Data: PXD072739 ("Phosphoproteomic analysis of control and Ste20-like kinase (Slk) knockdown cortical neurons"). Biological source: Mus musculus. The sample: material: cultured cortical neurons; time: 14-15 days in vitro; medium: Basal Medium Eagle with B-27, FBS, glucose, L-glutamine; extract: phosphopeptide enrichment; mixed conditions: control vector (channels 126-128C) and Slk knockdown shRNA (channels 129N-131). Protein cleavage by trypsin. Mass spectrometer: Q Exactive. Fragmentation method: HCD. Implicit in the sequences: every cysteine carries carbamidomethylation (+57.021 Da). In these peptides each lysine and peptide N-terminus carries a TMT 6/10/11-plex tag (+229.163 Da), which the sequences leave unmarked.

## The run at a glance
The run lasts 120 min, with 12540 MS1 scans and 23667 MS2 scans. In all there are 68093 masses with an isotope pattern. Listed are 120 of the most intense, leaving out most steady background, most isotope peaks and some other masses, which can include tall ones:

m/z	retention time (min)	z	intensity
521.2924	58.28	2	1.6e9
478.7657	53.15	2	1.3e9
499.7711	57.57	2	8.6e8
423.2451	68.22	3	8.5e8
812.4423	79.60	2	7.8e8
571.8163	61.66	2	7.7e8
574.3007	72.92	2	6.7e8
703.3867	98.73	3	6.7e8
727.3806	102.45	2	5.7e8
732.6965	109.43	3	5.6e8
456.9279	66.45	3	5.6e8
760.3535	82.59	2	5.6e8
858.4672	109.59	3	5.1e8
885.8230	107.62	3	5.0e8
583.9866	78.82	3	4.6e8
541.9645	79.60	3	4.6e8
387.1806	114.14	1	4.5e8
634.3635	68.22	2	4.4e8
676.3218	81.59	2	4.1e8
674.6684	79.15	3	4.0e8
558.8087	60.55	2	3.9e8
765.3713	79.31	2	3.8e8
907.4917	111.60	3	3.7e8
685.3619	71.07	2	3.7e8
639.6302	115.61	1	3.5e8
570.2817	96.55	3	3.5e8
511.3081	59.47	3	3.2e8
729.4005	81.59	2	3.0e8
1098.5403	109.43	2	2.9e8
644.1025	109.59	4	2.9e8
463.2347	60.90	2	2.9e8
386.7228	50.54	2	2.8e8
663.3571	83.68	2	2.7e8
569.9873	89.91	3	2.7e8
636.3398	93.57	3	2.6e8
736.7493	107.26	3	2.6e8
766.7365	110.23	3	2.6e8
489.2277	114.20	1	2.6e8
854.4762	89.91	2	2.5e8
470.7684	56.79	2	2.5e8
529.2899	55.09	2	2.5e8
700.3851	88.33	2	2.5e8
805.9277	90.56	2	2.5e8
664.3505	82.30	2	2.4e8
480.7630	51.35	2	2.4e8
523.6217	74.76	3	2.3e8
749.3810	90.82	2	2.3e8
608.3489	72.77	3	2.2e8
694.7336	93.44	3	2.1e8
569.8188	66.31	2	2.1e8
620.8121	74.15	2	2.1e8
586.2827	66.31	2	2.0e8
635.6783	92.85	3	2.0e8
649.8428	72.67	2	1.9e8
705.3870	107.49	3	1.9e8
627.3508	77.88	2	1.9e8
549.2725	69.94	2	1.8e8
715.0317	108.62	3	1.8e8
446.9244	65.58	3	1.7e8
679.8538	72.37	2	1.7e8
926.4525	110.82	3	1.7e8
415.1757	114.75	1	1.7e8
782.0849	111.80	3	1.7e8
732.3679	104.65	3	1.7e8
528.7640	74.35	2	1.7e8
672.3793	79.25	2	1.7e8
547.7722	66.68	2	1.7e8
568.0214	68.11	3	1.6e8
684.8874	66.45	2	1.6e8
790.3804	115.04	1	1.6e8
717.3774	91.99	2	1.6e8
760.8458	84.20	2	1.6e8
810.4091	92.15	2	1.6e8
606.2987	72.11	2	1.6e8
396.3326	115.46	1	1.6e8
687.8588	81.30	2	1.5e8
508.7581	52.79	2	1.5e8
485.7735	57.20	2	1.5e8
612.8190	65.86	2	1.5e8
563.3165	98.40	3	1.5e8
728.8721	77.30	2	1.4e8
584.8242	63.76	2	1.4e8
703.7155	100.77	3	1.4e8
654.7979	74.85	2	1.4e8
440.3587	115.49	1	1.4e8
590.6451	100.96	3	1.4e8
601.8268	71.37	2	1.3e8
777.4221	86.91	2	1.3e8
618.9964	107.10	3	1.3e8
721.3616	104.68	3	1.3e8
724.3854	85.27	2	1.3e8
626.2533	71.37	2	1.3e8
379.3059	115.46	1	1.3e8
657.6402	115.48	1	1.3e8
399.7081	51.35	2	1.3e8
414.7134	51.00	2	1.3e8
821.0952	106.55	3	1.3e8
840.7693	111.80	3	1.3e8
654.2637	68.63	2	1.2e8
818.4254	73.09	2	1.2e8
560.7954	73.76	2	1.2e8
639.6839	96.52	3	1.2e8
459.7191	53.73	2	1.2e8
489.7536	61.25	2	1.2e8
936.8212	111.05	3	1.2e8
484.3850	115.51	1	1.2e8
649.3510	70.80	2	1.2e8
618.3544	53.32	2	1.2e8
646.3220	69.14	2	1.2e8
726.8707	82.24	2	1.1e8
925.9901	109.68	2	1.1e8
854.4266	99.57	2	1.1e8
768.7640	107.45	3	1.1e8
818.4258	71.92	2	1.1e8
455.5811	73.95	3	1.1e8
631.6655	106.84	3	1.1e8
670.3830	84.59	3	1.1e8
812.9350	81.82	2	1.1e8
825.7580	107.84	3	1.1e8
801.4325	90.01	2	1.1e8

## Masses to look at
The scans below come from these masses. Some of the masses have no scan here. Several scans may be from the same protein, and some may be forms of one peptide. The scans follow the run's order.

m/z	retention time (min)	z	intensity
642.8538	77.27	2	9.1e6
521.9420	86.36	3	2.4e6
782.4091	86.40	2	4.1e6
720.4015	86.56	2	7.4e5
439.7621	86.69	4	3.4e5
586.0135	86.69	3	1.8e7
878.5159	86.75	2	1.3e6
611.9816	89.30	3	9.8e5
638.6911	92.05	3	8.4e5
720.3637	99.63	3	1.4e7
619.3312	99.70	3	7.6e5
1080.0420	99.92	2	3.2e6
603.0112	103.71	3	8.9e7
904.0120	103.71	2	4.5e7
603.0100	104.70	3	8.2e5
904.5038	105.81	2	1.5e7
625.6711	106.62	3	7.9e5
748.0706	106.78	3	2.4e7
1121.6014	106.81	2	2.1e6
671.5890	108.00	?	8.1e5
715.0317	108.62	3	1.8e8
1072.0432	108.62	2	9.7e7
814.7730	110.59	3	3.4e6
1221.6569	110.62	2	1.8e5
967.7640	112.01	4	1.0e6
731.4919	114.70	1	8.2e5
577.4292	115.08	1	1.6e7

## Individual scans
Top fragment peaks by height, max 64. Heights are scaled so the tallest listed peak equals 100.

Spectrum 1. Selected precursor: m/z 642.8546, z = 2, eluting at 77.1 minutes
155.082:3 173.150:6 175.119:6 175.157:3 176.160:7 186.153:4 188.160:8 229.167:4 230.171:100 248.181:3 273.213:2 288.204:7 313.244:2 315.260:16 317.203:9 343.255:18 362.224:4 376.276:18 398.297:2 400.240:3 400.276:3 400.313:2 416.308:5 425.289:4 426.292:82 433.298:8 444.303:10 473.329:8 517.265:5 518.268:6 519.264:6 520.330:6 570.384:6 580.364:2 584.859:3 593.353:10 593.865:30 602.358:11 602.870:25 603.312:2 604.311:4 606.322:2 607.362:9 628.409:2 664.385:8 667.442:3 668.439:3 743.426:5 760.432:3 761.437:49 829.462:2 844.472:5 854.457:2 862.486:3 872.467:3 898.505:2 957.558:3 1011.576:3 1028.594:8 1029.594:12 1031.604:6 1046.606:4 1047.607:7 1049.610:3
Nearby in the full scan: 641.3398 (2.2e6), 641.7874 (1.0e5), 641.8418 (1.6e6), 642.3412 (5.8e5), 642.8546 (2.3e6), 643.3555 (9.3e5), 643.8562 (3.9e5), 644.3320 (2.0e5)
Hits:
1. LT[Phospho]PGSSGK: very strong
From: G protein-regulated inducer of neurite outgrowth 1 (Gprin1, Q3UNH4)
Fragment ions: internal-PG at 155.082; whole tag at 230.171; a1 at 315.260; b1 at 343.255; y1 at 376.276; b2-H3PO4 at 426.292; y2 at 433.298; y3 at 520.330; b4-H3PO4 at 580.364; precursor-H3PO4++ at 593.865; b3-H2O at 603.312; y4 at 607.362; y5 at 664.385; y6-H2O at 743.426; y6 at 761.437; y7-H3PO4 at 844.472

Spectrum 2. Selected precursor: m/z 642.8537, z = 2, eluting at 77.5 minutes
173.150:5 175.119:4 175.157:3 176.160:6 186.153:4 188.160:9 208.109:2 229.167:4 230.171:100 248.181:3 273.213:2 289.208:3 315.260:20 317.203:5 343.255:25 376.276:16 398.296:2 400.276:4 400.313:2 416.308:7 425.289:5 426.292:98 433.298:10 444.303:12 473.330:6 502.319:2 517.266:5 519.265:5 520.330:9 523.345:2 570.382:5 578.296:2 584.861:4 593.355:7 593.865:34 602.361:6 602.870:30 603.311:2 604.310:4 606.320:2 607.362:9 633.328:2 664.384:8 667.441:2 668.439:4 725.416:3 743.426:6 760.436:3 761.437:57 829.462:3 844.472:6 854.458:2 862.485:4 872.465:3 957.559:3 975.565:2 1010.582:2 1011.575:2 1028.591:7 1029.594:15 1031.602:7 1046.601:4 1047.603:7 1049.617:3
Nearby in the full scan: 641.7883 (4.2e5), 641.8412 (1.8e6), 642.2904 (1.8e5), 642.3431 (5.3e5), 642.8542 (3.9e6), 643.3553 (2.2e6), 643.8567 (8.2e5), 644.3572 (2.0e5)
Same precursor as scan 1 and at about the same time. Shared peaks include scan 1's b1, y1, y2, y3, y4, y5 and y6.
Hits:
1. LT[Phospho]PGSSGK: very strong
From: G protein-regulated inducer of neurite outgrowth 1 (Gprin1, Q3UNH4)
Fragment ions: whole tag at 230.171; a1 at 315.260; b1 at 343.255; y1 at 376.276; b2-H3PO4 at 426.292; y2 at 433.298; y3-H2O at 502.319; y3 at 520.330; b3-H3PO4 at 523.345; precursor-H3PO4++ at 593.865; b3-H2O at 603.311; y4 at 607.362; y5 at 664.384; y6-H2O at 743.426; y6 at 761.437; y7-H3PO4 at 844.472

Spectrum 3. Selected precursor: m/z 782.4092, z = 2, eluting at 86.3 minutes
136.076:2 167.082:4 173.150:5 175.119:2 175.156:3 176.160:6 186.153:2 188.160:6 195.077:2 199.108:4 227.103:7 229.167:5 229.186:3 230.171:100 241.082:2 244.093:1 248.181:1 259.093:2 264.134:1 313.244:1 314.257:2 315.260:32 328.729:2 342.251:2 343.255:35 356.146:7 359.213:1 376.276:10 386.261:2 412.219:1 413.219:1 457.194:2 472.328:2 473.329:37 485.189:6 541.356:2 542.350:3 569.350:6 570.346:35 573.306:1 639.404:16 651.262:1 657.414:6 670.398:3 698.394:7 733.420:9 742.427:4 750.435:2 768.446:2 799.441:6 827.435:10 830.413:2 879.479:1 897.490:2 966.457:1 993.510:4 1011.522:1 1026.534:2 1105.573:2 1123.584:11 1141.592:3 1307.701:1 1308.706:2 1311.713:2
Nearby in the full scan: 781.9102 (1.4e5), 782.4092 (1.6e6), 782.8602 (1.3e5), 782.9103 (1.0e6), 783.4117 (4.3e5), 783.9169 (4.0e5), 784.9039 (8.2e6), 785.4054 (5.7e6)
Hits:
1. LPEEEPS[Phospho]PK: very strong
From: Formin-2 (Fmn2, Q9JL04)
Fragment ions: internal-PE-CO at 199.108; internal-PE at 227.103; whole tag at 230.171; internal-EE-H2O at 241.082; internal-EE at 259.093; a1 at 315.260; b1 at 343.255; internal-PEE at 356.146; y1 at 376.276; y2 at 473.329; internal-PEEE at 485.189; a3 at 541.356; y3-H3PO4 at 542.350; b3 at 569.350; y4-H3PO4 at 639.404; a4 at 670.398; b4 at 698.394; precursor-H3PO4++ at 733.420; y5-H3PO4 at 768.446; a5 at 799.441; b5 at 827.435; y6-H3PO4 at 897.490; b7-H3PO4 at 993.510; y7-H3PO4 at 1026.534; y8-H3PO4 at 1123.584

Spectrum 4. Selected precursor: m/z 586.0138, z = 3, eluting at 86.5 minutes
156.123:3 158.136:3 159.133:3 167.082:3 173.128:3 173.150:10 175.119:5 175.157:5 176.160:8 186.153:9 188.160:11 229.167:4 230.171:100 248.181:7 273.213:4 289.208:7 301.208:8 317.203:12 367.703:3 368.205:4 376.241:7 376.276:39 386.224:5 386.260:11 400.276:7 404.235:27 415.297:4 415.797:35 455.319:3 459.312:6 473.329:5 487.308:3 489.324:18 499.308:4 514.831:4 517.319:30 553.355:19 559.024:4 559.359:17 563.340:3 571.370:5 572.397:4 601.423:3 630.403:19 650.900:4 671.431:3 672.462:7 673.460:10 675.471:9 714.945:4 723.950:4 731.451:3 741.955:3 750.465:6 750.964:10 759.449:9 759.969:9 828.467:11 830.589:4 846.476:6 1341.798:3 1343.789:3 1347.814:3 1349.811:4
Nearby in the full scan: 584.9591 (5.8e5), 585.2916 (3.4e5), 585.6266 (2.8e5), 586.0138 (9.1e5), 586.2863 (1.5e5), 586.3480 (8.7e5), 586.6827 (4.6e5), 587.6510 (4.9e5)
Hits:
1. SSILES[Phospho]PKK: very strong
From: Formin-2 (Fmn2, Q9JL04)
Fragment ions: whole tag at 230.171; a1 at 289.208; b1 at 317.203; a2 at 376.241; y1 at 376.276; b2-H2O at 386.224; b2 at 404.235; y3++ at 415.797; internal-PK at 455.319; a3 at 489.324; b3-H2O at 499.308; y5-H3PO4++ at 514.831; b3 at 517.319; precursor-H3PO4+++ at 553.355; y6-H3PO4++ at 571.370; b4 at 630.403; y8-H3PO4++ at 671.431; a5 at 731.451; b5 at 759.449; b6-H3PO4 at 828.467; y3 at 830.589

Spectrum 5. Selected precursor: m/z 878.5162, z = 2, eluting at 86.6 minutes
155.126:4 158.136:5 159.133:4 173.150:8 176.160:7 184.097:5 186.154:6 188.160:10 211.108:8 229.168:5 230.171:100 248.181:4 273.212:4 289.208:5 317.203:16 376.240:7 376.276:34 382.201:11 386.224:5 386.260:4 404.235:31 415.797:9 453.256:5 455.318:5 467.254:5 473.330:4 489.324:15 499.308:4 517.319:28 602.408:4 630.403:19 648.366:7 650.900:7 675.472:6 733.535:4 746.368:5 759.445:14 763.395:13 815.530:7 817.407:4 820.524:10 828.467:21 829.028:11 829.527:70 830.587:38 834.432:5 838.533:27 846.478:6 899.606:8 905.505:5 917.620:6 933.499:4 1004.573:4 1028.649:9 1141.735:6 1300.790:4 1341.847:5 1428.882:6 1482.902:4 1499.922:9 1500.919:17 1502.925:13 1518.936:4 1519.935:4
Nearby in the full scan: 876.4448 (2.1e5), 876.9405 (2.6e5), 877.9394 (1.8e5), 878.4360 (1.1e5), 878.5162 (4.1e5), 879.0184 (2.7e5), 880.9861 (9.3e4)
The same neutral mass as scan 4, at another charge and at about the same time. Shared peaks include scan 4's b1, b2, b3, b4, b5, y1 and y3.
Hits:
1. SSILES[Phospho]PKK: very strong
From: Formin-2 (Fmn2, Q9JL04)
Fragment ions: whole tag at 230.171; a1 at 289.208; b1 at 317.203; a2 at 376.240; y1 at 376.276; b2-H2O at 386.224; b2 at 404.235; internal-PK at 455.318; a3 at 489.324; b3-H2O at 499.308; b3 at 517.319; a4 at 602.408; b4 at 630.403; y2 at 733.535; b5 at 759.445; b6-H3PO4 at 828.467; precursor-H3PO4++ at 829.527; y3 at 830.587; y4-H3PO4 at 899.606; y5-H3PO4 at 1028.649; y6-H3PO4 at 1141.735; y8-H3PO4 at 1341.847

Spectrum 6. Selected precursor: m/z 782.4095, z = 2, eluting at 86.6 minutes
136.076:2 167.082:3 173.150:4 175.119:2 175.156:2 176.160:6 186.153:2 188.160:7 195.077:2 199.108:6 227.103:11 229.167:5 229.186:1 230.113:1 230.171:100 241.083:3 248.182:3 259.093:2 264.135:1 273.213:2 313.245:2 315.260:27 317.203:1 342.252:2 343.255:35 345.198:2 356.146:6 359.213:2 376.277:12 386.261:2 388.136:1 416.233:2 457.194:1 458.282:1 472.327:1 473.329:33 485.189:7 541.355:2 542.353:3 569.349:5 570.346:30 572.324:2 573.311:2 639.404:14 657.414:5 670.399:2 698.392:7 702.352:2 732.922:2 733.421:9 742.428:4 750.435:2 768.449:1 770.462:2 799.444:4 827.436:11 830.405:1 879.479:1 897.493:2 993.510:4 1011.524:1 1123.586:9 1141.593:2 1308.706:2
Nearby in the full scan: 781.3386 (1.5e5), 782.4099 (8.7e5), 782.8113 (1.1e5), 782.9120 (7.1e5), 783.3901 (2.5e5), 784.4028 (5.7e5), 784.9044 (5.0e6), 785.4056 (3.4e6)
Same precursor as scan 3 and at about the same time. The peaks in common include that scan's b1, b3, b4, b5, y1 and y2.
Hits:
1. LPEEEPS[Phospho]PK: very strong
From: Formin-2 (Fmn2, Q9JL04)
Fragment ions: whole tag at 230.171; a1 at 315.260; b1 at 343.255; internal-PEE at 356.146; y1 at 376.277; internal-EEE at 388.136; y2 at 473.329; internal-PEEE at 485.189; a3 at 541.355; y3-H3PO4 at 542.353; b3 at 569.349; y4-H3PO4 at 639.404; a4 at 670.399; b4 at 698.392; precursor-H3PO4++ at 733.421; y5-H3PO4 at 768.449; a5 at 799.444; b5 at 827.436; y6-H3PO4 at 897.493; b7-H3PO4 at 993.510; y8-H3PO4 at 1123.586

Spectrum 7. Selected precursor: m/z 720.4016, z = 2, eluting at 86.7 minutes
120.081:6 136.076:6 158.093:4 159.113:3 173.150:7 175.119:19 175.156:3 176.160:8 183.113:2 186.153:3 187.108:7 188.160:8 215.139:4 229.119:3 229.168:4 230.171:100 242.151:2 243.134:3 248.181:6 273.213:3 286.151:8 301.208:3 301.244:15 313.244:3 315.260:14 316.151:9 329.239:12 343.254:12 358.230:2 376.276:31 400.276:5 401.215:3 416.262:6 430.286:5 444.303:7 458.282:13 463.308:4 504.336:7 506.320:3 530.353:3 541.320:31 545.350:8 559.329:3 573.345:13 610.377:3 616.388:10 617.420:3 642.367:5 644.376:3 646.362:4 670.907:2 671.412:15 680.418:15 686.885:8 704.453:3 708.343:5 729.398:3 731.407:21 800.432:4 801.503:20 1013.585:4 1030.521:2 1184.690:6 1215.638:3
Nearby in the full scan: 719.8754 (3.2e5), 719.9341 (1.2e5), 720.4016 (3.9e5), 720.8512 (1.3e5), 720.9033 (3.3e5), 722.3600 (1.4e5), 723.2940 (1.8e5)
Hits:
1. VET[Phospho]PSLQK: strong
From: G protein-regulated inducer of neurite outgrowth 1 (Gprin1, Q3UNH4)
Fragment ions: whole tag at 230.171; a1 at 301.244; b1 at 329.239; y1 at 376.276; a2 at 430.286; b2 at 458.282; y2 at 504.336; b3-H3PO4 at 541.320; y3 at 617.420; precursor-H3PO4++ at 671.412; y4 at 704.453; y5 at 801.503; y7-H3PO4 at 1013.585

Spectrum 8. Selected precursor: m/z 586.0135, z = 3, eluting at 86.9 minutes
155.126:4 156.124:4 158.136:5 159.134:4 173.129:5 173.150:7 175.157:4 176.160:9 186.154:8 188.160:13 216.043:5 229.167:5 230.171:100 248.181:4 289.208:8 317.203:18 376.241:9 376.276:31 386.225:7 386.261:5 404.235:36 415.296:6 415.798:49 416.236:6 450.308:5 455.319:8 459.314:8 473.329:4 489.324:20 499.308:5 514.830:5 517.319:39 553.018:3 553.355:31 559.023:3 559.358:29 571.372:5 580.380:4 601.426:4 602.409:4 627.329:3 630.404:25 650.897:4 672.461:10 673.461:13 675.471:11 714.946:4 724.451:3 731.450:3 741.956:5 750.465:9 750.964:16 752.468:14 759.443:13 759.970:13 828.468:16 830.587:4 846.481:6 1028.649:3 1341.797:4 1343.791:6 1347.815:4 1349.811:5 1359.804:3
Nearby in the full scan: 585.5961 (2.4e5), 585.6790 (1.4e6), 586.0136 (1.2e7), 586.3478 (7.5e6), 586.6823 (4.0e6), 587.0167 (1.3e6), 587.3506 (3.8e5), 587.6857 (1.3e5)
The same neutral mass as scan 5, in a different charge state and at about the same time. Recurring here: scan 5's b1, b2, b3, b4, b5, y1 and y3.
Hits:
1. SSILES[Phospho]PKK: very strong
From: Formin-2 (Fmn2, Q9JL04)
Fragment ions: whole tag at 230.171; a1 at 289.208; b1 at 317.203; a2 at 376.241; y1 at 376.276; b2-H2O at 386.225; b2 at 404.235; y3++ at 415.798; y4-H3PO4++ at 450.308; internal-PK at 455.319; a3 at 489.324; b3-H2O at 499.308; y5-H3PO4++ at 514.830; b3 at 517.319; precursor-H3PO4+++ at 553.355; y6-H3PO4++ at 571.372; a4 at 602.409; b4 at 630.404; a5 at 731.450; b5 at 759.443; b6-H3PO4 at 828.468; y3 at 830.587; y5-H3PO4 at 1028.649

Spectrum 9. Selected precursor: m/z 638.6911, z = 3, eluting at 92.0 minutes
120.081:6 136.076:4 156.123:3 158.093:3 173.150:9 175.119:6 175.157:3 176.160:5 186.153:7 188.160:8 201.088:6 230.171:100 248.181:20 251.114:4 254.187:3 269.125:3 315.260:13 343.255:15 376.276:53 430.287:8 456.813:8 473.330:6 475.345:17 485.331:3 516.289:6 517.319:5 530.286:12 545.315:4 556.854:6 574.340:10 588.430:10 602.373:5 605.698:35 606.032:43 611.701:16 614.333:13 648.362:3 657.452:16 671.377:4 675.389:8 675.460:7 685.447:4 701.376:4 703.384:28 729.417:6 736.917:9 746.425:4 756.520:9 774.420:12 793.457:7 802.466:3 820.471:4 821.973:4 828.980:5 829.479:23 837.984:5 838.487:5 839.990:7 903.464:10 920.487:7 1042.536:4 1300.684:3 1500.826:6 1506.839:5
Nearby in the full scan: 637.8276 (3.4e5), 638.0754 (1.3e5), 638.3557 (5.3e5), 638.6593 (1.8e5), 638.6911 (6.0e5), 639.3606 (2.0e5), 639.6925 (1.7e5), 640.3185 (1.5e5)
Hits:
1. LSSGQ[Deamidated]AERVS[Phospho]LVK picked at isotope +1: strong
From: G protein-regulated inducer of neurite outgrowth 1 (Gprin1, Q3UNH4)
Fragment ions: internal-Q[Deamidated]A at 201.088; whole tag at 230.171; a1 at 315.260; b1 at 343.255; y1 at 376.276; b2 at 430.287; y6-H3PO4++ at 456.813; y2 at 475.345; b3 at 517.319; b8++ at 530.286; y8-H3PO4++ at 556.854; b4 at 574.340; y3 at 588.430; precursor-H3PO4+++ at 605.698; precursor-H3PO4+++ 13C at 606.032; b10-H3PO4++ at 614.333; y4-H3PO4 at 657.452; a5 at 675.389; b5 at 703.384; y12-H3PO4++ at 736.917; a6 at 746.425; y5-H3PO4 at 756.520; b6 at 774.420; b7 at 903.464; b8-NH3 at 1042.536

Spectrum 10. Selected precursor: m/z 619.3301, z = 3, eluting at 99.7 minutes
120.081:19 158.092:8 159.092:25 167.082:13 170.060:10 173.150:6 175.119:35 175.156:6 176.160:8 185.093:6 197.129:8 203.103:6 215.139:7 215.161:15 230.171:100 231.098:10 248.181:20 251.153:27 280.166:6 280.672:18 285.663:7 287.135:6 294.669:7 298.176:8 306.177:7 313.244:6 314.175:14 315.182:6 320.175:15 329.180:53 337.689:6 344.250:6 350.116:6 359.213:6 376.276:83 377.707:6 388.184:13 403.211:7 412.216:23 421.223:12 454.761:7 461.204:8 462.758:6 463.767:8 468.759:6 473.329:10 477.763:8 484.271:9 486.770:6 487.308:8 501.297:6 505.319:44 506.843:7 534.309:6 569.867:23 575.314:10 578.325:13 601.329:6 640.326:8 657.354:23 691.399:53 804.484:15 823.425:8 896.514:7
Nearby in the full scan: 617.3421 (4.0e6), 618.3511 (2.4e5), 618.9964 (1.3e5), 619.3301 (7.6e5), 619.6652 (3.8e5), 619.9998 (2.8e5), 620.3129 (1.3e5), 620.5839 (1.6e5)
Hits:
1. RDSS[Phospho]PSLIWEK: strong
2. RDS[Phospho]SPSLIWEK: very weak
From: Formin-2 (Fmn2, Q9JL04)
Fragment ions for the leading candidate: Imm-W at 159.092; internal-PS-H2O at 167.082; internal-PS at 185.093; whole tag at 230.171; b2++ at 251.153; internal-PSL-H2O at 280.166; b3-H2O++ at 285.663; b3++ at 294.669; internal-PSL at 298.176; b4-H3PO4++ at 329.180; y3-NH3++ at 337.689; y1 at 376.276; b5-H3PO4++ at 377.707; b6-H3PO4++ at 421.223; b6-H2O++ at 461.204; b7-H3PO4++ at 477.763; b2-NH3 at 484.271; y2-H2O at 487.308; b2 at 501.297; y2 at 505.319; b8-H3PO4++ at 534.309; b4-H3PO4 at 657.354; y3 at 691.399; y4 at 804.484

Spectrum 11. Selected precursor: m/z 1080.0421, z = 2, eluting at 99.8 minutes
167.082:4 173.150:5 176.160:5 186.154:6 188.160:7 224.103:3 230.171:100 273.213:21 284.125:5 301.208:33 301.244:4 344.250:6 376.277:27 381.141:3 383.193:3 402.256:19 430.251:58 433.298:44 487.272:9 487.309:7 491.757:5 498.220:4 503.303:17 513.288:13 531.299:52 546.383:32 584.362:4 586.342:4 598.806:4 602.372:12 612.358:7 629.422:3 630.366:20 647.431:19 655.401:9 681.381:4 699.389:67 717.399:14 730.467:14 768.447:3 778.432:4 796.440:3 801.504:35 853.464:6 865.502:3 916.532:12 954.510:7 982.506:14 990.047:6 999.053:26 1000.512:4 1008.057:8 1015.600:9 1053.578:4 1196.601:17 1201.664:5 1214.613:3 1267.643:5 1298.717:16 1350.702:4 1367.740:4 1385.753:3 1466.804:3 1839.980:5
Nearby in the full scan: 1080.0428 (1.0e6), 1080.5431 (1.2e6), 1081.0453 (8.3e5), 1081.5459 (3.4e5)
Hits:
1. AETVS[Phospho]PGEVDAM[Oxidation]TLGK: very strong
From: G protein-regulated inducer of neurite outgrowth 1 (Gprin1, Q3UNH4)
Fragment ions: whole tag at 230.171; a1 at 273.213; internal-PGE at 284.125; b1 at 301.208; y1 at 376.277; internal-PGEV at 383.193; a2 at 402.256; b2 at 430.251; y2 at 433.298; internal-PGEVD at 498.220; a3 at 503.303; b3-H2O at 513.288; b3 at 531.299; y3 at 546.383; a4 at 602.372; b4-H2O at 612.358; y4-H2O at 629.422; b4 at 630.366; y4 at 647.431; b5-H3PO4 at 699.389; y5-CH4SO at 730.467; b6-H3PO4 at 796.440; y6-CH4SO at 801.504; b7-H3PO4 at 853.464; y6 at 865.502; y7-CH4SO at 916.532; b8-H3PO4 at 982.506; y8-CH4SO at 1015.600; b10-H3PO4 at 1196.601; y10-CH4SO at 1201.664; b11-H3PO4 at 1267.643; y11-CH4SO at 1298.717

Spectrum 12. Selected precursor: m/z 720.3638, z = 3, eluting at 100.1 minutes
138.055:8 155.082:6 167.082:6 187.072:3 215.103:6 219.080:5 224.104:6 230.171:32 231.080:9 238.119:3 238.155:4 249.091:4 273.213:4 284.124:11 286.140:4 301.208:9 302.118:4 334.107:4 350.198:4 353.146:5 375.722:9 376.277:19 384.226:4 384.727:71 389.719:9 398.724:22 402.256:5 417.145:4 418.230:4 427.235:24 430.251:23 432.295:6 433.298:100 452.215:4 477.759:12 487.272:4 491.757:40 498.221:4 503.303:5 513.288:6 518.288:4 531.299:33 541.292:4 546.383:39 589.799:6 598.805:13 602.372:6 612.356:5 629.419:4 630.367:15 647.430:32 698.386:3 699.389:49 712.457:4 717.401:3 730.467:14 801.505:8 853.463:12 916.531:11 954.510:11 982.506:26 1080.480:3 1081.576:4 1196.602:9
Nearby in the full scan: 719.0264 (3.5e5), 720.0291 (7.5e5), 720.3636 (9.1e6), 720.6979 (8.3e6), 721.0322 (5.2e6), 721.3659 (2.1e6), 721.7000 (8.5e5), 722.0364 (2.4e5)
Same neutral mass as scan 11, at another charge and at about the same time. The peaks in common include that scan's b1, b2, b3, b4, y1, y2, y3 and y4.
Hits:
1. AETVS[Phospho]PGEVDAM[Oxidation]TLGK: very strong
From: G protein-regulated inducer of neurite outgrowth 1 (Gprin1, Q3UNH4)
Fragment ions: internal-PG at 155.082; internal-GE at 187.072; internal-VD at 215.103; internal-AM[Oxidation] at 219.080; whole tag at 230.171; internal-M[Oxidation]T-H2O at 231.080; internal-M[Oxidation]T at 249.091; a1 at 273.213; internal-PGE at 284.124; internal-GEV at 286.140; b1 at 301.208; internal-DAM[Oxidation] at 334.107; y1 at 376.277; a2 at 402.256; b2 at 430.251; y2 at 433.298; internal-PGEVD at 498.221; a3 at 503.303; b3-H2O at 513.288; b3 at 531.299; y3 at 546.383; a4 at 602.372; b4-H2O at 612.356; y4-H2O at 629.419; b4 at 630.367; y4 at 647.430; b5-H3PO4 at 699.389; y5-CH4SO at 730.467; y6-CH4SO at 801.505; b7-H3PO4 at 853.463; y7-CH4SO at 916.531; b8-H3PO4 at 982.506; b8 at 1080.480; b9-H3PO4 at 1081.576; b10-H3PO4 at 1196.602

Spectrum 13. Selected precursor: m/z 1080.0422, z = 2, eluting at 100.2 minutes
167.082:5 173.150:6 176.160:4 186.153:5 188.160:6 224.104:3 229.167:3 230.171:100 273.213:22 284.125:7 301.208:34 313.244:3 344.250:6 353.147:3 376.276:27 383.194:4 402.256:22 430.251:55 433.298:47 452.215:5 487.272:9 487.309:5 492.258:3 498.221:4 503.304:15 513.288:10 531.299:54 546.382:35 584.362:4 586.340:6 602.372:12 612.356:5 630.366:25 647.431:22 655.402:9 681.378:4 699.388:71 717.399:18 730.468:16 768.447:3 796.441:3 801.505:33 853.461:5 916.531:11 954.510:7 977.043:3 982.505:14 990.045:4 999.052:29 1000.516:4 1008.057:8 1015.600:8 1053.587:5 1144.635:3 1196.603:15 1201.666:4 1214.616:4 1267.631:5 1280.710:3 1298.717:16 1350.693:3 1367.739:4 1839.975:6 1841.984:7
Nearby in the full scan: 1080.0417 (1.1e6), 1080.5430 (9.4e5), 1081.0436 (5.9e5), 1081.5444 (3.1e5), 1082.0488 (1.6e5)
The same precursor as scan 11 and at about the same time. Shared peaks include scan 11's b1, b2, b3, b4, y1, y2, y3 and y4.
Hits:
1. AETVS[Phospho]PGEVDAM[Oxidation]TLGK: very strong
From: G protein-regulated inducer of neurite outgrowth 1 (Gprin1, Q3UNH4)
Fragment ions: whole tag at 230.171; a1 at 273.213; internal-PGE at 284.125; b1 at 301.208; y1 at 376.276; internal-PGEV at 383.194; a2 at 402.256; b2 at 430.251; y2 at 433.298; internal-PGEVD at 498.221; a3 at 503.304; b3-H2O at 513.288; b3 at 531.299; y3 at 546.382; a4 at 602.372; b4-H2O at 612.356; b4 at 630.366; y4 at 647.431; b5-H3PO4 at 699.388; y5-CH4SO at 730.468; b6-H3PO4 at 796.441; y6-CH4SO at 801.505; b7-H3PO4 at 853.461; y7-CH4SO at 916.531; b8-H3PO4 at 982.505; y8-CH4SO at 1015.600; b10-H3PO4 at 1196.603; y10-CH4SO at 1201.666; b11-H3PO4 at 1267.631; y11-CH4SO at 1298.717

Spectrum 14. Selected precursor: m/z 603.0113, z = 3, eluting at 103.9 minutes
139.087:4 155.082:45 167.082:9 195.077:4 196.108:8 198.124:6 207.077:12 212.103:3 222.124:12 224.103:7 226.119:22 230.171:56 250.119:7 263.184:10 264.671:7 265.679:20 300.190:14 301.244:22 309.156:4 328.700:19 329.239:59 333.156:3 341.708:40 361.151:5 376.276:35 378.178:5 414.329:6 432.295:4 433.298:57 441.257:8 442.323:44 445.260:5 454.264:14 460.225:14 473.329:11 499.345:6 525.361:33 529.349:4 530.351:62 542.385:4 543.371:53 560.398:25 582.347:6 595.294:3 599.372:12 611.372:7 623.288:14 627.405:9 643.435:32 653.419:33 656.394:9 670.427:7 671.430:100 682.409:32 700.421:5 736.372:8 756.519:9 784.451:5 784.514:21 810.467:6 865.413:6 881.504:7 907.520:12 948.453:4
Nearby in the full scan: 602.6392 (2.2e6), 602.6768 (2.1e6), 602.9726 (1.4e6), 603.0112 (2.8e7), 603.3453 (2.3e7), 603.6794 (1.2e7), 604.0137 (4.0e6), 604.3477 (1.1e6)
Hits:
1. VITQIPGATS[Phospho]PGK: very strong
From: G protein-regulated inducer of neurite outgrowth 1 (Gprin1, Q3UNH4)
Fragment ions: internal-PG at 155.082; internal-PGA at 226.119; whole tag at 230.171; y3++ at 265.679; y4-H3PO4++ at 300.190; a1 at 301.244; b1 at 329.239; y1 at 376.276; a2 at 414.329; y2 at 433.298; b2 at 442.323; b3-H2O at 525.361; y3 at 530.351; b3 at 543.371; y4-H3PO4 at 599.372; a4 at 643.435; b4-H2O at 653.419; b4 at 671.430; y5-H3PO4 at 700.421; a5 at 756.519; b5 at 784.514

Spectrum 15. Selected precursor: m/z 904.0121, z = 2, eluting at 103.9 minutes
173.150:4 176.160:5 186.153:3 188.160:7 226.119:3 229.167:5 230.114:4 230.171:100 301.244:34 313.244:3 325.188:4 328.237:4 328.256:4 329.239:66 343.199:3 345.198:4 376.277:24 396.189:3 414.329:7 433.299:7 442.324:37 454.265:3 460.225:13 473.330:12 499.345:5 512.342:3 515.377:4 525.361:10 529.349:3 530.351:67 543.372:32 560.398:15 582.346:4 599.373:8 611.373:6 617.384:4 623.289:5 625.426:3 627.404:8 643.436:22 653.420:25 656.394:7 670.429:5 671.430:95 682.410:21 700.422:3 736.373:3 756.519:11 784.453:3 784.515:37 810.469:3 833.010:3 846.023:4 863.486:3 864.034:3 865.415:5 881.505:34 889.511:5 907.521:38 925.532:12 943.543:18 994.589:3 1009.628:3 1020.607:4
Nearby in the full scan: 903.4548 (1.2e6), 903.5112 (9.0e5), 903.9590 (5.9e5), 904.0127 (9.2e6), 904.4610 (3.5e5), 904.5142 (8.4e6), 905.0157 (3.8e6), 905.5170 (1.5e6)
Same neutral mass as scan 14, at another charge and at about the same time. A modification may sit on another residue here, which would move the fragments between the two sites. The peaks in common include scan 14's b1, b2, b3, b4, b5, y1, y2 and y3.
Hits:
1. VITQIPGAT[Phospho]SPGK: weak
2. VITQIPGATS[Phospho]PGK: weak
From: G protein-regulated inducer of neurite outgrowth 1 (Gprin1, Q3UNH4)
Fragment ions for the leading candidate: internal-PGA at 226.119; internal-TQ at 230.114; whole tag at 230.171; a1 at 301.244; internal-ITQ-H2O at 325.188; b1 at 329.239; internal-ITQ at 343.199; y1 at 376.277; a2 at 414.329; y2 at 433.299; b2 at 442.324; y3-H2O at 512.342; a3 at 515.377; b3-H2O at 525.361; y3 at 530.351; b3 at 543.372; y4-H2O at 599.373; y4 at 617.384; a4 at 643.436; b4-H2O at 653.420; b4 at 671.430; y5-H3PO4 at 700.422; a5 at 756.519; b5 at 784.515; y8-H3PO4 at 925.532; b8 at 1009.628

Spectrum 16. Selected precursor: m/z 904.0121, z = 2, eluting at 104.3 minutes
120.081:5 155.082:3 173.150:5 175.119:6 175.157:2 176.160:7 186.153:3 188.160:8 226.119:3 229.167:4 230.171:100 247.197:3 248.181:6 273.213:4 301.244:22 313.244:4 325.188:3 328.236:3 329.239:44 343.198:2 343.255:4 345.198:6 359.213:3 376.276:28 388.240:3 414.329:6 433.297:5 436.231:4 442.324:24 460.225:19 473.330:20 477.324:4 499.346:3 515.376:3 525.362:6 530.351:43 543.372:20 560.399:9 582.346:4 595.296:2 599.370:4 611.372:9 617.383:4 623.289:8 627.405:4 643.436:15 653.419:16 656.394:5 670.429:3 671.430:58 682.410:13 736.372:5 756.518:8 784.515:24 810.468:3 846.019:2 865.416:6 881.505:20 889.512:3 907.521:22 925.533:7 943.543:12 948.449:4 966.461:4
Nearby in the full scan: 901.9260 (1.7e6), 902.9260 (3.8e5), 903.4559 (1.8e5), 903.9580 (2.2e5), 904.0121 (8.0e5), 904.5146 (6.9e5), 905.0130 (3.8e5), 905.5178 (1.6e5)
The same neutral mass as scan 14, in a different charge state and at about the same time. A modification may sit on another residue here, which would move the fragments between the two sites. Recurring here: scan 14's b1, b2, b3, b4, b5, y1, y2 and y3.
Hits:
1. VITQIPGAT[Phospho]SPGK: moderate
2. VITQIPGATS[Phospho]PGK: very weak
From: G protein-regulated inducer of neurite outgrowth 1 (Gprin1, Q3UNH4)
Fragment ions for the leading candidate: internal-PG at 155.082; internal-PGA at 226.119; whole tag at 230.171; a1 at 301.244; internal-ITQ-H2O at 325.188; b1 at 329.239; internal-ITQ at 343.198; y1 at 376.276; a2 at 414.329; y2 at 433.297; b2 at 442.324; a3 at 515.376; b3-H2O at 525.362; y3 at 530.351; b3 at 543.372; y4-H2O at 599.370; y4 at 617.383; a4 at 643.436; b4-H2O at 653.419; b4 at 671.430; a5 at 756.518; b5 at 784.515; y8-H3PO4 at 925.533

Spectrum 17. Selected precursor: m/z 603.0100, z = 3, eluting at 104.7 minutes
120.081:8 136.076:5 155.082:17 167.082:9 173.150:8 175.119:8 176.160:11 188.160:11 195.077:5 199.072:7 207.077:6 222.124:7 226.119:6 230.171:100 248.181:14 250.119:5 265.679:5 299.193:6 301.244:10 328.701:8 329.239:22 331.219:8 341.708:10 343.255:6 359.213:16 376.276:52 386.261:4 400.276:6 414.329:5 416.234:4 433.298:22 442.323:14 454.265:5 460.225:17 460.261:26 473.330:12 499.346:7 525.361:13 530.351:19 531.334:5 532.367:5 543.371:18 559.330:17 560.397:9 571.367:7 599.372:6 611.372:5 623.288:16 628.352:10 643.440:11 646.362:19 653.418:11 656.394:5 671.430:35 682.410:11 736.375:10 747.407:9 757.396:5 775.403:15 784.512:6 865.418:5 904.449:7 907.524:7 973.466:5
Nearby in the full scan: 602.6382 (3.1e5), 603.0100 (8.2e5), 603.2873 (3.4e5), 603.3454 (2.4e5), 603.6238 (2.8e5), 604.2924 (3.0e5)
The same precursor as scan 14. The peaks in common include that scan's b2, b3, b4, b5, y1, y2, y3 and y3++.
Hits:
1. VITQIPGATS[Phospho]PGK: strong
2. VITQIPGAT[Phospho]SPGK: very weak
From: G protein-regulated inducer of neurite outgrowth 1 (Gprin1, Q3UNH4)
Fragment ions for the leading candidate: internal-PGA at 226.119; whole tag at 230.171; y3++ at 265.679; a1 at 301.244; b1 at 329.239; y1 at 376.276; a2 at 414.329; y2 at 433.298; b2 at 442.323; b3-H2O at 525.361; y3 at 530.351; b3 at 543.371; y4-H3PO4 at 599.372; a4 at 643.440; b4-H2O at 653.418; b4 at 671.430; b5 at 784.512

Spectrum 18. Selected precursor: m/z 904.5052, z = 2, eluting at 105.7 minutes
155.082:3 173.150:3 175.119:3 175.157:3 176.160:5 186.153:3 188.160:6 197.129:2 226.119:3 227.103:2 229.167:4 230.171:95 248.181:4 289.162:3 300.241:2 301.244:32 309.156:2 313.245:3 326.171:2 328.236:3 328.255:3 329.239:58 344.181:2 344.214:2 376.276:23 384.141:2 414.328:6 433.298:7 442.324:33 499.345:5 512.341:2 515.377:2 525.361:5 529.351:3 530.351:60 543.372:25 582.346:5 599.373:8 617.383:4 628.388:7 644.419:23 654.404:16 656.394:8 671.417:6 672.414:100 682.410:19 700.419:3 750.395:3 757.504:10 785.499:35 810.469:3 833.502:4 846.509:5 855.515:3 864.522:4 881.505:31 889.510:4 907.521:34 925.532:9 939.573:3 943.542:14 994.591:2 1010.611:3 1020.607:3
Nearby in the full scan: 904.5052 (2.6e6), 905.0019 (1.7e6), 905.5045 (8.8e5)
Compared with scan 14, this peptide measures about 0.98 Da heavier. Shared peaks include scan 14's b1, b2, y1, y2 and y3.
Hits:
1. VIT[Phospho]Q[Deamidated]IPGATSPGK: moderate
From: G protein-regulated inducer of neurite outgrowth 1 (Gprin1, Q3UNH4), if the peptide is right
Fragment ions: internal-PGA at 226.119; whole tag at 230.171; a1 at 301.244; b1 at 329.239; y1 at 376.276; a2 at 414.328; y2 at 433.298; b2 at 442.324; y3-H2O at 512.341; b3-H3PO4 at 525.361; y3 at 530.351; y4-H2O at 599.373; y4 at 617.383; b4-H3PO4 at 654.404; y5-H2O at 700.419; precursor-H3PO4++ at 855.515; y8-H2O at 925.532; y8 at 943.542

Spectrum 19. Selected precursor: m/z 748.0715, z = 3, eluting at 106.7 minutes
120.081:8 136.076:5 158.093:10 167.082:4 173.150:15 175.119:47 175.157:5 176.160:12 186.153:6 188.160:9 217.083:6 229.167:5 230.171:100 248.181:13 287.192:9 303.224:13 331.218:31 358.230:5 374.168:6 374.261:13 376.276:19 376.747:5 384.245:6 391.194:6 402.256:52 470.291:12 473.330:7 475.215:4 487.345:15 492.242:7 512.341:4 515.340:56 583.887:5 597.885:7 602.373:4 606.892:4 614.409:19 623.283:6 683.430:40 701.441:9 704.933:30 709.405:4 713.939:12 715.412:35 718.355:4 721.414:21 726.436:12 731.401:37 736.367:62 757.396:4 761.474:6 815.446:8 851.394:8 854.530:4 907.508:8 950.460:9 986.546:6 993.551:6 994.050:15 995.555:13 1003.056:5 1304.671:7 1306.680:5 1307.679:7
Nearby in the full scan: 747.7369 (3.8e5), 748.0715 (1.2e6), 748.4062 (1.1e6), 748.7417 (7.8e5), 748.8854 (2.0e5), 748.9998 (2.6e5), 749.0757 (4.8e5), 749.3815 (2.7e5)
Hits:
1. TALVS[Phospho]PGKVDLMTSER: very strong
From: G protein-regulated inducer of neurite outgrowth 1 (Gprin1, Q3UNH4)
Fragment ions: y1-NH3 at 158.093; y1 at 175.119; internal-SE at 217.083; whole tag at 230.171; a1 at 303.224; b1 at 331.218; y3-NH3 at 374.168; a2 at 374.261; b2-H2O at 384.245; y3 at 391.194; b2 at 402.256; y4-NH3 at 475.215; a3 at 487.345; y4 at 492.242; internal-PGK at 512.341; b3 at 515.340; b8-H3PO4++ at 597.885; b4 at 614.409; y5 at 623.283; b5-H3PO4 at 683.430; b10-H3PO4++ at 704.933; precursor-H3PO4+++ at 715.412; y6-H2O at 718.355; internal-PGKVD at 726.436; y11++ at 731.401; y6 at 736.367; b11-H3PO4++ at 761.474; y13-H3PO4++ at 815.446; y7 at 851.394; y15-H3PO4++ at 907.508; y8 at 950.460

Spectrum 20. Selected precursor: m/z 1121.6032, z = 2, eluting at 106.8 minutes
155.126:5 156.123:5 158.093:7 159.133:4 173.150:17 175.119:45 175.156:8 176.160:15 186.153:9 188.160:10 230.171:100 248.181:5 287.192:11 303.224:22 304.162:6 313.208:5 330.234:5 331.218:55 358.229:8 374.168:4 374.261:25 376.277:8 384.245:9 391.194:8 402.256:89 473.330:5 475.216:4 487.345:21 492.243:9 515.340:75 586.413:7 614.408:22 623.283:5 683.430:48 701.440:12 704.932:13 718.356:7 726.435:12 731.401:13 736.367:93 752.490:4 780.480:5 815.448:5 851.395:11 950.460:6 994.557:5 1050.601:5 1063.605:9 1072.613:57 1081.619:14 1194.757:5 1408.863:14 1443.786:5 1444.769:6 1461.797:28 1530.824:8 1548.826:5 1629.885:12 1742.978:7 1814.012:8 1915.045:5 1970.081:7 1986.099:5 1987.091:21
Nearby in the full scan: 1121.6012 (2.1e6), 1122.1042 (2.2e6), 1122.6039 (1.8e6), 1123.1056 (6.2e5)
The same neutral mass as scan 19, at another charge and at about the same time. The peaks in common include that scan's y1, y3, y4, y5, y6, y7, y8 and y11++.
Hits:
1. TALVS[Phospho]PGKVDLMTSER: very strong
From: G protein-regulated inducer of neurite outgrowth 1 (Gprin1, Q3UNH4)
Fragment ions: y1-NH3 at 158.093; y1 at 175.119; whole tag at 230.171; a1 at 303.224; y2 at 304.162; b1 at 331.218; y3-NH3 at 374.168; a2 at 374.261; b2-H2O at 384.245; y3 at 391.194; b2 at 402.256; y4-NH3 at 475.216; a3 at 487.345; y4 at 492.243; b3 at 515.340; a4 at 586.413; b4 at 614.408; y5 at 623.283; b5-H3PO4 at 683.430; b10-H3PO4++ at 704.932; y6-H2O at 718.356; internal-PGKVD at 726.435; y11++ at 731.401; y6 at 736.367; b6-H3PO4 at 780.480; y13-H3PO4++ at 815.448; y7 at 851.395; y8 at 950.460; precursor-H3PO4++ at 1072.613; b8-H3PO4 at 1194.757; b10-H3PO4 at 1408.863; y11-H2O at 1443.786; y11-NH3 at 1444.769; y11 at 1461.797; y12-H3PO4 at 1530.824; y13-H3PO4 at 1629.885; y14-H3PO4 at 1742.978; y15-H3PO4 at 1814.012

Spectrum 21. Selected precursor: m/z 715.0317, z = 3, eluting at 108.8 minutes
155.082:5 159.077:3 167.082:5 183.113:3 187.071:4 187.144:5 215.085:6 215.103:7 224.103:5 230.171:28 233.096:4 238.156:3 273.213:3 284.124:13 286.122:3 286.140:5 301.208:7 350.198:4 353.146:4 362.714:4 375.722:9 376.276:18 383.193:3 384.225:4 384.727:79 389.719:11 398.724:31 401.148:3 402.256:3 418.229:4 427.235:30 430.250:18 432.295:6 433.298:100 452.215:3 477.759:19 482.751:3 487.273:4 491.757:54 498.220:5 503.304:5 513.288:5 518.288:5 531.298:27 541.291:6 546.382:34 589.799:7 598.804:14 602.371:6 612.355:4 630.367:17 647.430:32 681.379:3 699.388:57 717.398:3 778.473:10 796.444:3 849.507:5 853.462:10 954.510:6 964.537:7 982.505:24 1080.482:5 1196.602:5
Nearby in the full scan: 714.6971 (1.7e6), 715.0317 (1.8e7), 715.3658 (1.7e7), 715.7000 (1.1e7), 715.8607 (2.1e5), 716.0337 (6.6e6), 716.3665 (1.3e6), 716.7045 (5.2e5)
Against scan 12, this peptide measures about 16.00 Da lighter. Shared peaks include that scan's b2, b3, b4, b8, y1, y2, y3 and y4.
Hits:
1. AETVS[Phospho]PGEVDAMTLGK: very strong
From: G protein-regulated inducer of neurite outgrowth 1 (Gprin1, Q3UNH4)
Fragment ions: internal-PG at 155.082; internal-GE-CO at 159.077; internal-GE at 187.071; internal-MT-H2O at 215.085; internal-VD at 215.103; whole tag at 230.171; internal-MT at 233.096; a1 at 273.213; internal-PGE at 284.124; internal-GEV at 286.140; b1 at 301.208; y1 at 376.276; internal-PGEV at 383.193; a2 at 402.256; b2 at 430.250; y2 at 433.298; internal-PGEVD at 498.220; a3 at 503.304; b3-H2O at 513.288; b3 at 531.298; y3 at 546.382; a4 at 602.371; b4-H2O at 612.355; b4 at 630.367; y4 at 647.430; b5-H3PO4 at 699.388; y5 at 778.473; b6-H3PO4 at 796.444; y6 at 849.507; b7-H3PO4 at 853.462; y7 at 964.537; b8-H3PO4 at 982.505; b8 at 1080.482; b10-H3PO4 at 1196.602

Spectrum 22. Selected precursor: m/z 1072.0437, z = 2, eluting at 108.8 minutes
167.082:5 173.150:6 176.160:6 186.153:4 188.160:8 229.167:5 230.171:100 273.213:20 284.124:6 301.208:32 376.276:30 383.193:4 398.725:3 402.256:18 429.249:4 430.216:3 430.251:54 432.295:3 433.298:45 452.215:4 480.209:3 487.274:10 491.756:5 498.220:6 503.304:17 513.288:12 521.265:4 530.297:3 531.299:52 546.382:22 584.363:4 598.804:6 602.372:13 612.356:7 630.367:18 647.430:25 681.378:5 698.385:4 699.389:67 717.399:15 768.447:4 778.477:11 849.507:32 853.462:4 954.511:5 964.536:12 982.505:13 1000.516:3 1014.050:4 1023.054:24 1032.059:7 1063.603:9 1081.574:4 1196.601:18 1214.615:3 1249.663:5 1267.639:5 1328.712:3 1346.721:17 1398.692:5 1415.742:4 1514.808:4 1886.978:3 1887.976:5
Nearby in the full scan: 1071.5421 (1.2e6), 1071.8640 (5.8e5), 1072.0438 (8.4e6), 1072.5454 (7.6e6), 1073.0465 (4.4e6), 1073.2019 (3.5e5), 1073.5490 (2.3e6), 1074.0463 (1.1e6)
The same neutral mass as scan 21, at another charge and at about the same time. Recurring here: scan 21's b4, y1, y2, y3, y4, y5, y6 and y7.
Hits:
1. AETVS[Phospho]PGEVDAMTLGK: very strong
From: G protein-regulated inducer of neurite outgrowth 1 (Gprin1, Q3UNH4)
Fragment ions: whole tag at 230.171; a1 at 273.213; internal-PGE at 284.124; b1 at 301.208; y1 at 376.276; internal-PGEV at 383.193; a2 at 402.256; b2 at 430.251; y2 at 433.298; internal-PGEVD at 498.220; a3 at 503.304; b3-H2O at 513.288; b3 at 531.299; y3 at 546.382; a4 at 602.372; b4-H2O at 612.356; b4 at 630.367; y4 at 647.430; b5-H3PO4 at 699.389; y5 at 778.477; y6 at 849.507; b7-H3PO4 at 853.462; y7 at 964.536; b8-H3PO4 at 982.505; precursor-H3PO4++ at 1023.054; y8 at 1063.603; b9-H3PO4 at 1081.574; b10-H3PO4 at 1196.601; y10 at 1249.663; b11-H3PO4 at 1267.639; y11-H2O at 1328.712; y11 at 1346.721; b12-H3PO4 at 1398.692; y12-H3PO4 at 1415.742; y13-H3PO4 at 1514.808

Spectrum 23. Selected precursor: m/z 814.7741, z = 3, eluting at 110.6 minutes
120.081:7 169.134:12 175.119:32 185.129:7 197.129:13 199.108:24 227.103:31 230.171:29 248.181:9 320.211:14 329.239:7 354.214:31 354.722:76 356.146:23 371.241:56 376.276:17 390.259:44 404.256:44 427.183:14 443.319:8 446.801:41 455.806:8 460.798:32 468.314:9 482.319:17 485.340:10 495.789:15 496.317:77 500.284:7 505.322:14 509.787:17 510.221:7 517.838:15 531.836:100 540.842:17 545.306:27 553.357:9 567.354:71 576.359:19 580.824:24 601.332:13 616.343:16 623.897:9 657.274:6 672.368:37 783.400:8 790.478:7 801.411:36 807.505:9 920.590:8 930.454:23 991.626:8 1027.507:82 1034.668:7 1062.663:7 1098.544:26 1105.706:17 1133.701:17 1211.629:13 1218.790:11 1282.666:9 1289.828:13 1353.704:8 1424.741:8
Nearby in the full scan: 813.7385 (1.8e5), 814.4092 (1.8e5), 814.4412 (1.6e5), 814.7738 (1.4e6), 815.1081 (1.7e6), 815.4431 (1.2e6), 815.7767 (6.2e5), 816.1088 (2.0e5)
Hits:
1. VRPGS[Phospho]VLAAALAPQ[Deamidated]EATEPVR: strong
From: G protein-regulated inducer of neurite outgrowth 1 (Gprin1, Q3UNH4)
Fragment ions: internal-PV-CO at 169.134; y1 at 175.119; internal-LA at 185.129; internal-PV at 197.129; internal-PQ[Deamidated]-CO at 199.108; internal-PQ[Deamidated] at 227.103; whole tag at 230.171; b4++ at 320.211; b1 at 329.239; y3-NH3 at 354.214; b5-H3PO4++ at 354.722; internal-PQ[Deamidated]E at 356.146; y3 at 371.241; b6-H3PO4++ at 404.256; internal-APQ[Deamidated]E at 427.183; b7-H3PO4++ at 460.798; b2-NH3 at 468.314; b2 at 485.340; b8-H3PO4++ at 496.317; y4 at 500.284; b7++ at 509.787; b9-H3PO4++ at 531.836; b8++ at 545.306; b10-H3PO4++ at 567.354; b9++ at 580.824; y5 at 601.332; b10++ at 616.343; b11-H3PO4++ at 623.897; internal-PQ[Deamidated]EATE at 657.274; y6 at 672.368; y7-H2O at 783.400; y7 at 801.411; b6-H3PO4 at 807.505; b7-H3PO4 at 920.590; y8 at 930.454; b8-H3PO4 at 991.626; y9 at 1027.507; b9-H3PO4 at 1062.663; y10 at 1098.544; b10-H3PO4 at 1133.701; y11 at 1211.629; y12 at 1282.666; y13 at 1353.704; y14 at 1424.741

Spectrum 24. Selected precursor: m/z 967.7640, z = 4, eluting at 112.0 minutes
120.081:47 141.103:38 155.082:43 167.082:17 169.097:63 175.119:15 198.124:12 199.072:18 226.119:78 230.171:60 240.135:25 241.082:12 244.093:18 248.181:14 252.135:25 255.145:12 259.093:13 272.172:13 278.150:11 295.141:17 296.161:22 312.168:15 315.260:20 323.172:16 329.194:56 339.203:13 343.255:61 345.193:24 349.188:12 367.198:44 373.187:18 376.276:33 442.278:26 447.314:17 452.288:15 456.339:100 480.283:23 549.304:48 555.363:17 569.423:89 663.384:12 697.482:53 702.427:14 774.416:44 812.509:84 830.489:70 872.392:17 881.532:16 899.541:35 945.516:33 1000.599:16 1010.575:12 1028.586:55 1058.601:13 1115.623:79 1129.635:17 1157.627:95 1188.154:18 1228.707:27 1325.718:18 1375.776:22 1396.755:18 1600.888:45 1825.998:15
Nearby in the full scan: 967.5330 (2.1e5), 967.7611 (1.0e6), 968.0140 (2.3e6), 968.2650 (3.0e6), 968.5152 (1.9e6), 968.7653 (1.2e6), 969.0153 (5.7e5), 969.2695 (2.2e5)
Hits:
1. LLLQDSEEPAAPPTAIS[Phospho]PQPGAFLGLDQFLLGPR: strong
2. LLLQDSEEPAAPPT[Phospho]AISPQPGAFLGLDQFLLGPR: very weak
From: Formin-2 (Fmn2, Q9JL04)
Fragment ions for the leading candidate: Imm-F at 120.081; internal-PA-CO at 141.103; internal-PG at 155.082; internal-PA at 169.097; y1 at 175.119; internal-PQ-CO at 198.124; internal-PQ at 226.119; whole tag at 230.171; internal-PAA at 240.135; internal-EE-H2O at 241.082; internal-QD at 244.093; y2-NH3 at 255.145; internal-EE at 259.093; y2 at 272.172; internal-PPT-H2O at 278.150; internal-PPT at 296.161; y3-NH3 at 312.168; a1 at 315.260; internal-PQP at 323.172; y3 at 329.194; b1 at 343.255; internal-APPT at 367.198; internal-PGAF at 373.187; y4 at 442.278; b2 at 456.339; internal-PPTAI at 480.283; y5 at 555.363; b3 at 569.423; b4 at 697.482; y6 at 702.427; b5 at 812.509; y7 at 830.489; b6-H2O at 881.532; b6 at 899.541; y8 at 945.516; b7-H2O at 1010.575; b7 at 1028.586; y9 at 1058.601; y10 at 1115.623; a8 at 1129.635; b8 at 1157.627; y11 at 1228.707; b10 at 1325.718; y12 at 1375.776; b11 at 1396.755; y15 at 1600.888; y17 at 1825.998

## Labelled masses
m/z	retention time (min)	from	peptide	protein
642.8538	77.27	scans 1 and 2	LT[Phospho]PGSSGK	Gprin1
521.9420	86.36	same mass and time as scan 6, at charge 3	LPEEEPS[Phospho]PK	Fmn2
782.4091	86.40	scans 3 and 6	LPEEEPS[Phospho]PK	Fmn2
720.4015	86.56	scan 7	VET[Phospho]PSLQK	Gprin1
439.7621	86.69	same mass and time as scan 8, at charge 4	SSILES[Phospho]PKK	Fmn2
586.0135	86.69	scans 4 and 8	SSILES[Phospho]PKK	Fmn2
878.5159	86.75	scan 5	SSILES[Phospho]PKK	Fmn2
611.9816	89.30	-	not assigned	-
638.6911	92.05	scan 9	LSSGQ[Deamidated]AERVS[Phospho]LVK picked at isotope +1	Gprin1
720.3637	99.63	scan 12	AETVS[Phospho]PGEVDAM[Oxidation]TLGK	Gprin1
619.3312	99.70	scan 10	RDSS[Phospho]PSLIWEK (site uncertain)	Fmn2
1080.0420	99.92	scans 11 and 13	AETVS[Phospho]PGEVDAM[Oxidation]TLGK	Gprin1
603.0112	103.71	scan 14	VITQIPGATS[Phospho]PGK	Gprin1
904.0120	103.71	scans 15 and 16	VITQIPGAT[Phospho]SPGK (site uncertain)	Gprin1
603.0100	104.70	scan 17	VITQIPGATS[Phospho]PGK (site uncertain)	Gprin1
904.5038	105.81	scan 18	VIT[Phospho]Q[Deamidated]IPGATSPGK (uncertain)	Gprin1, if the peptide is right
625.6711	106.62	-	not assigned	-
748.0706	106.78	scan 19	TALVS[Phospho]PGKVDLMTSER	Gprin1
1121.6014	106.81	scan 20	TALVS[Phospho]PGKVDLMTSER	Gprin1
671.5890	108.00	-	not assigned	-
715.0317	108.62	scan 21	AETVS[Phospho]PGEVDAMTLGK	Gprin1
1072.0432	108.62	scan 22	AETVS[Phospho]PGEVDAMTLGK	Gprin1
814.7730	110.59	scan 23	VRPGS[Phospho]VLAAALAPQ[Deamidated]EATEPVR	Gprin1
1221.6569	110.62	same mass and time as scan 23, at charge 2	VRPGS[Phospho]VLAAALAPQ[Deamidated]EATEPVR	Gprin1
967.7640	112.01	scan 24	LLLQDSEEPAAPPTAIS[Phospho]PQPGAFLGLDQFLLGPR (site uncertain)	Fmn2
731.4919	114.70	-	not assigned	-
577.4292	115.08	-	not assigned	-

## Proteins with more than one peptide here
- Scans 1, 2, 7, 9, 11, 12, 13, 14, 15, 16, 17, 19, 20, 21, 22 and 23: 7 peptides of G protein-regulated inducer of neurite outgrowth 1 (Gprin1, Q3UNH4). These scans cover residues 255-262, 376-388, 491-506, 515-530, 567-587 and 813-833 of its 932 residues. Scan 18 may belong here too.
- Scans 3, 4, 5, 6, 8, 10 and 24: 4 peptides of Formin-2 (Fmn2, Q9JL04). These scans cover residues 209-242, 608-616, 624-632 and 1163-1173 of its 1578 residues.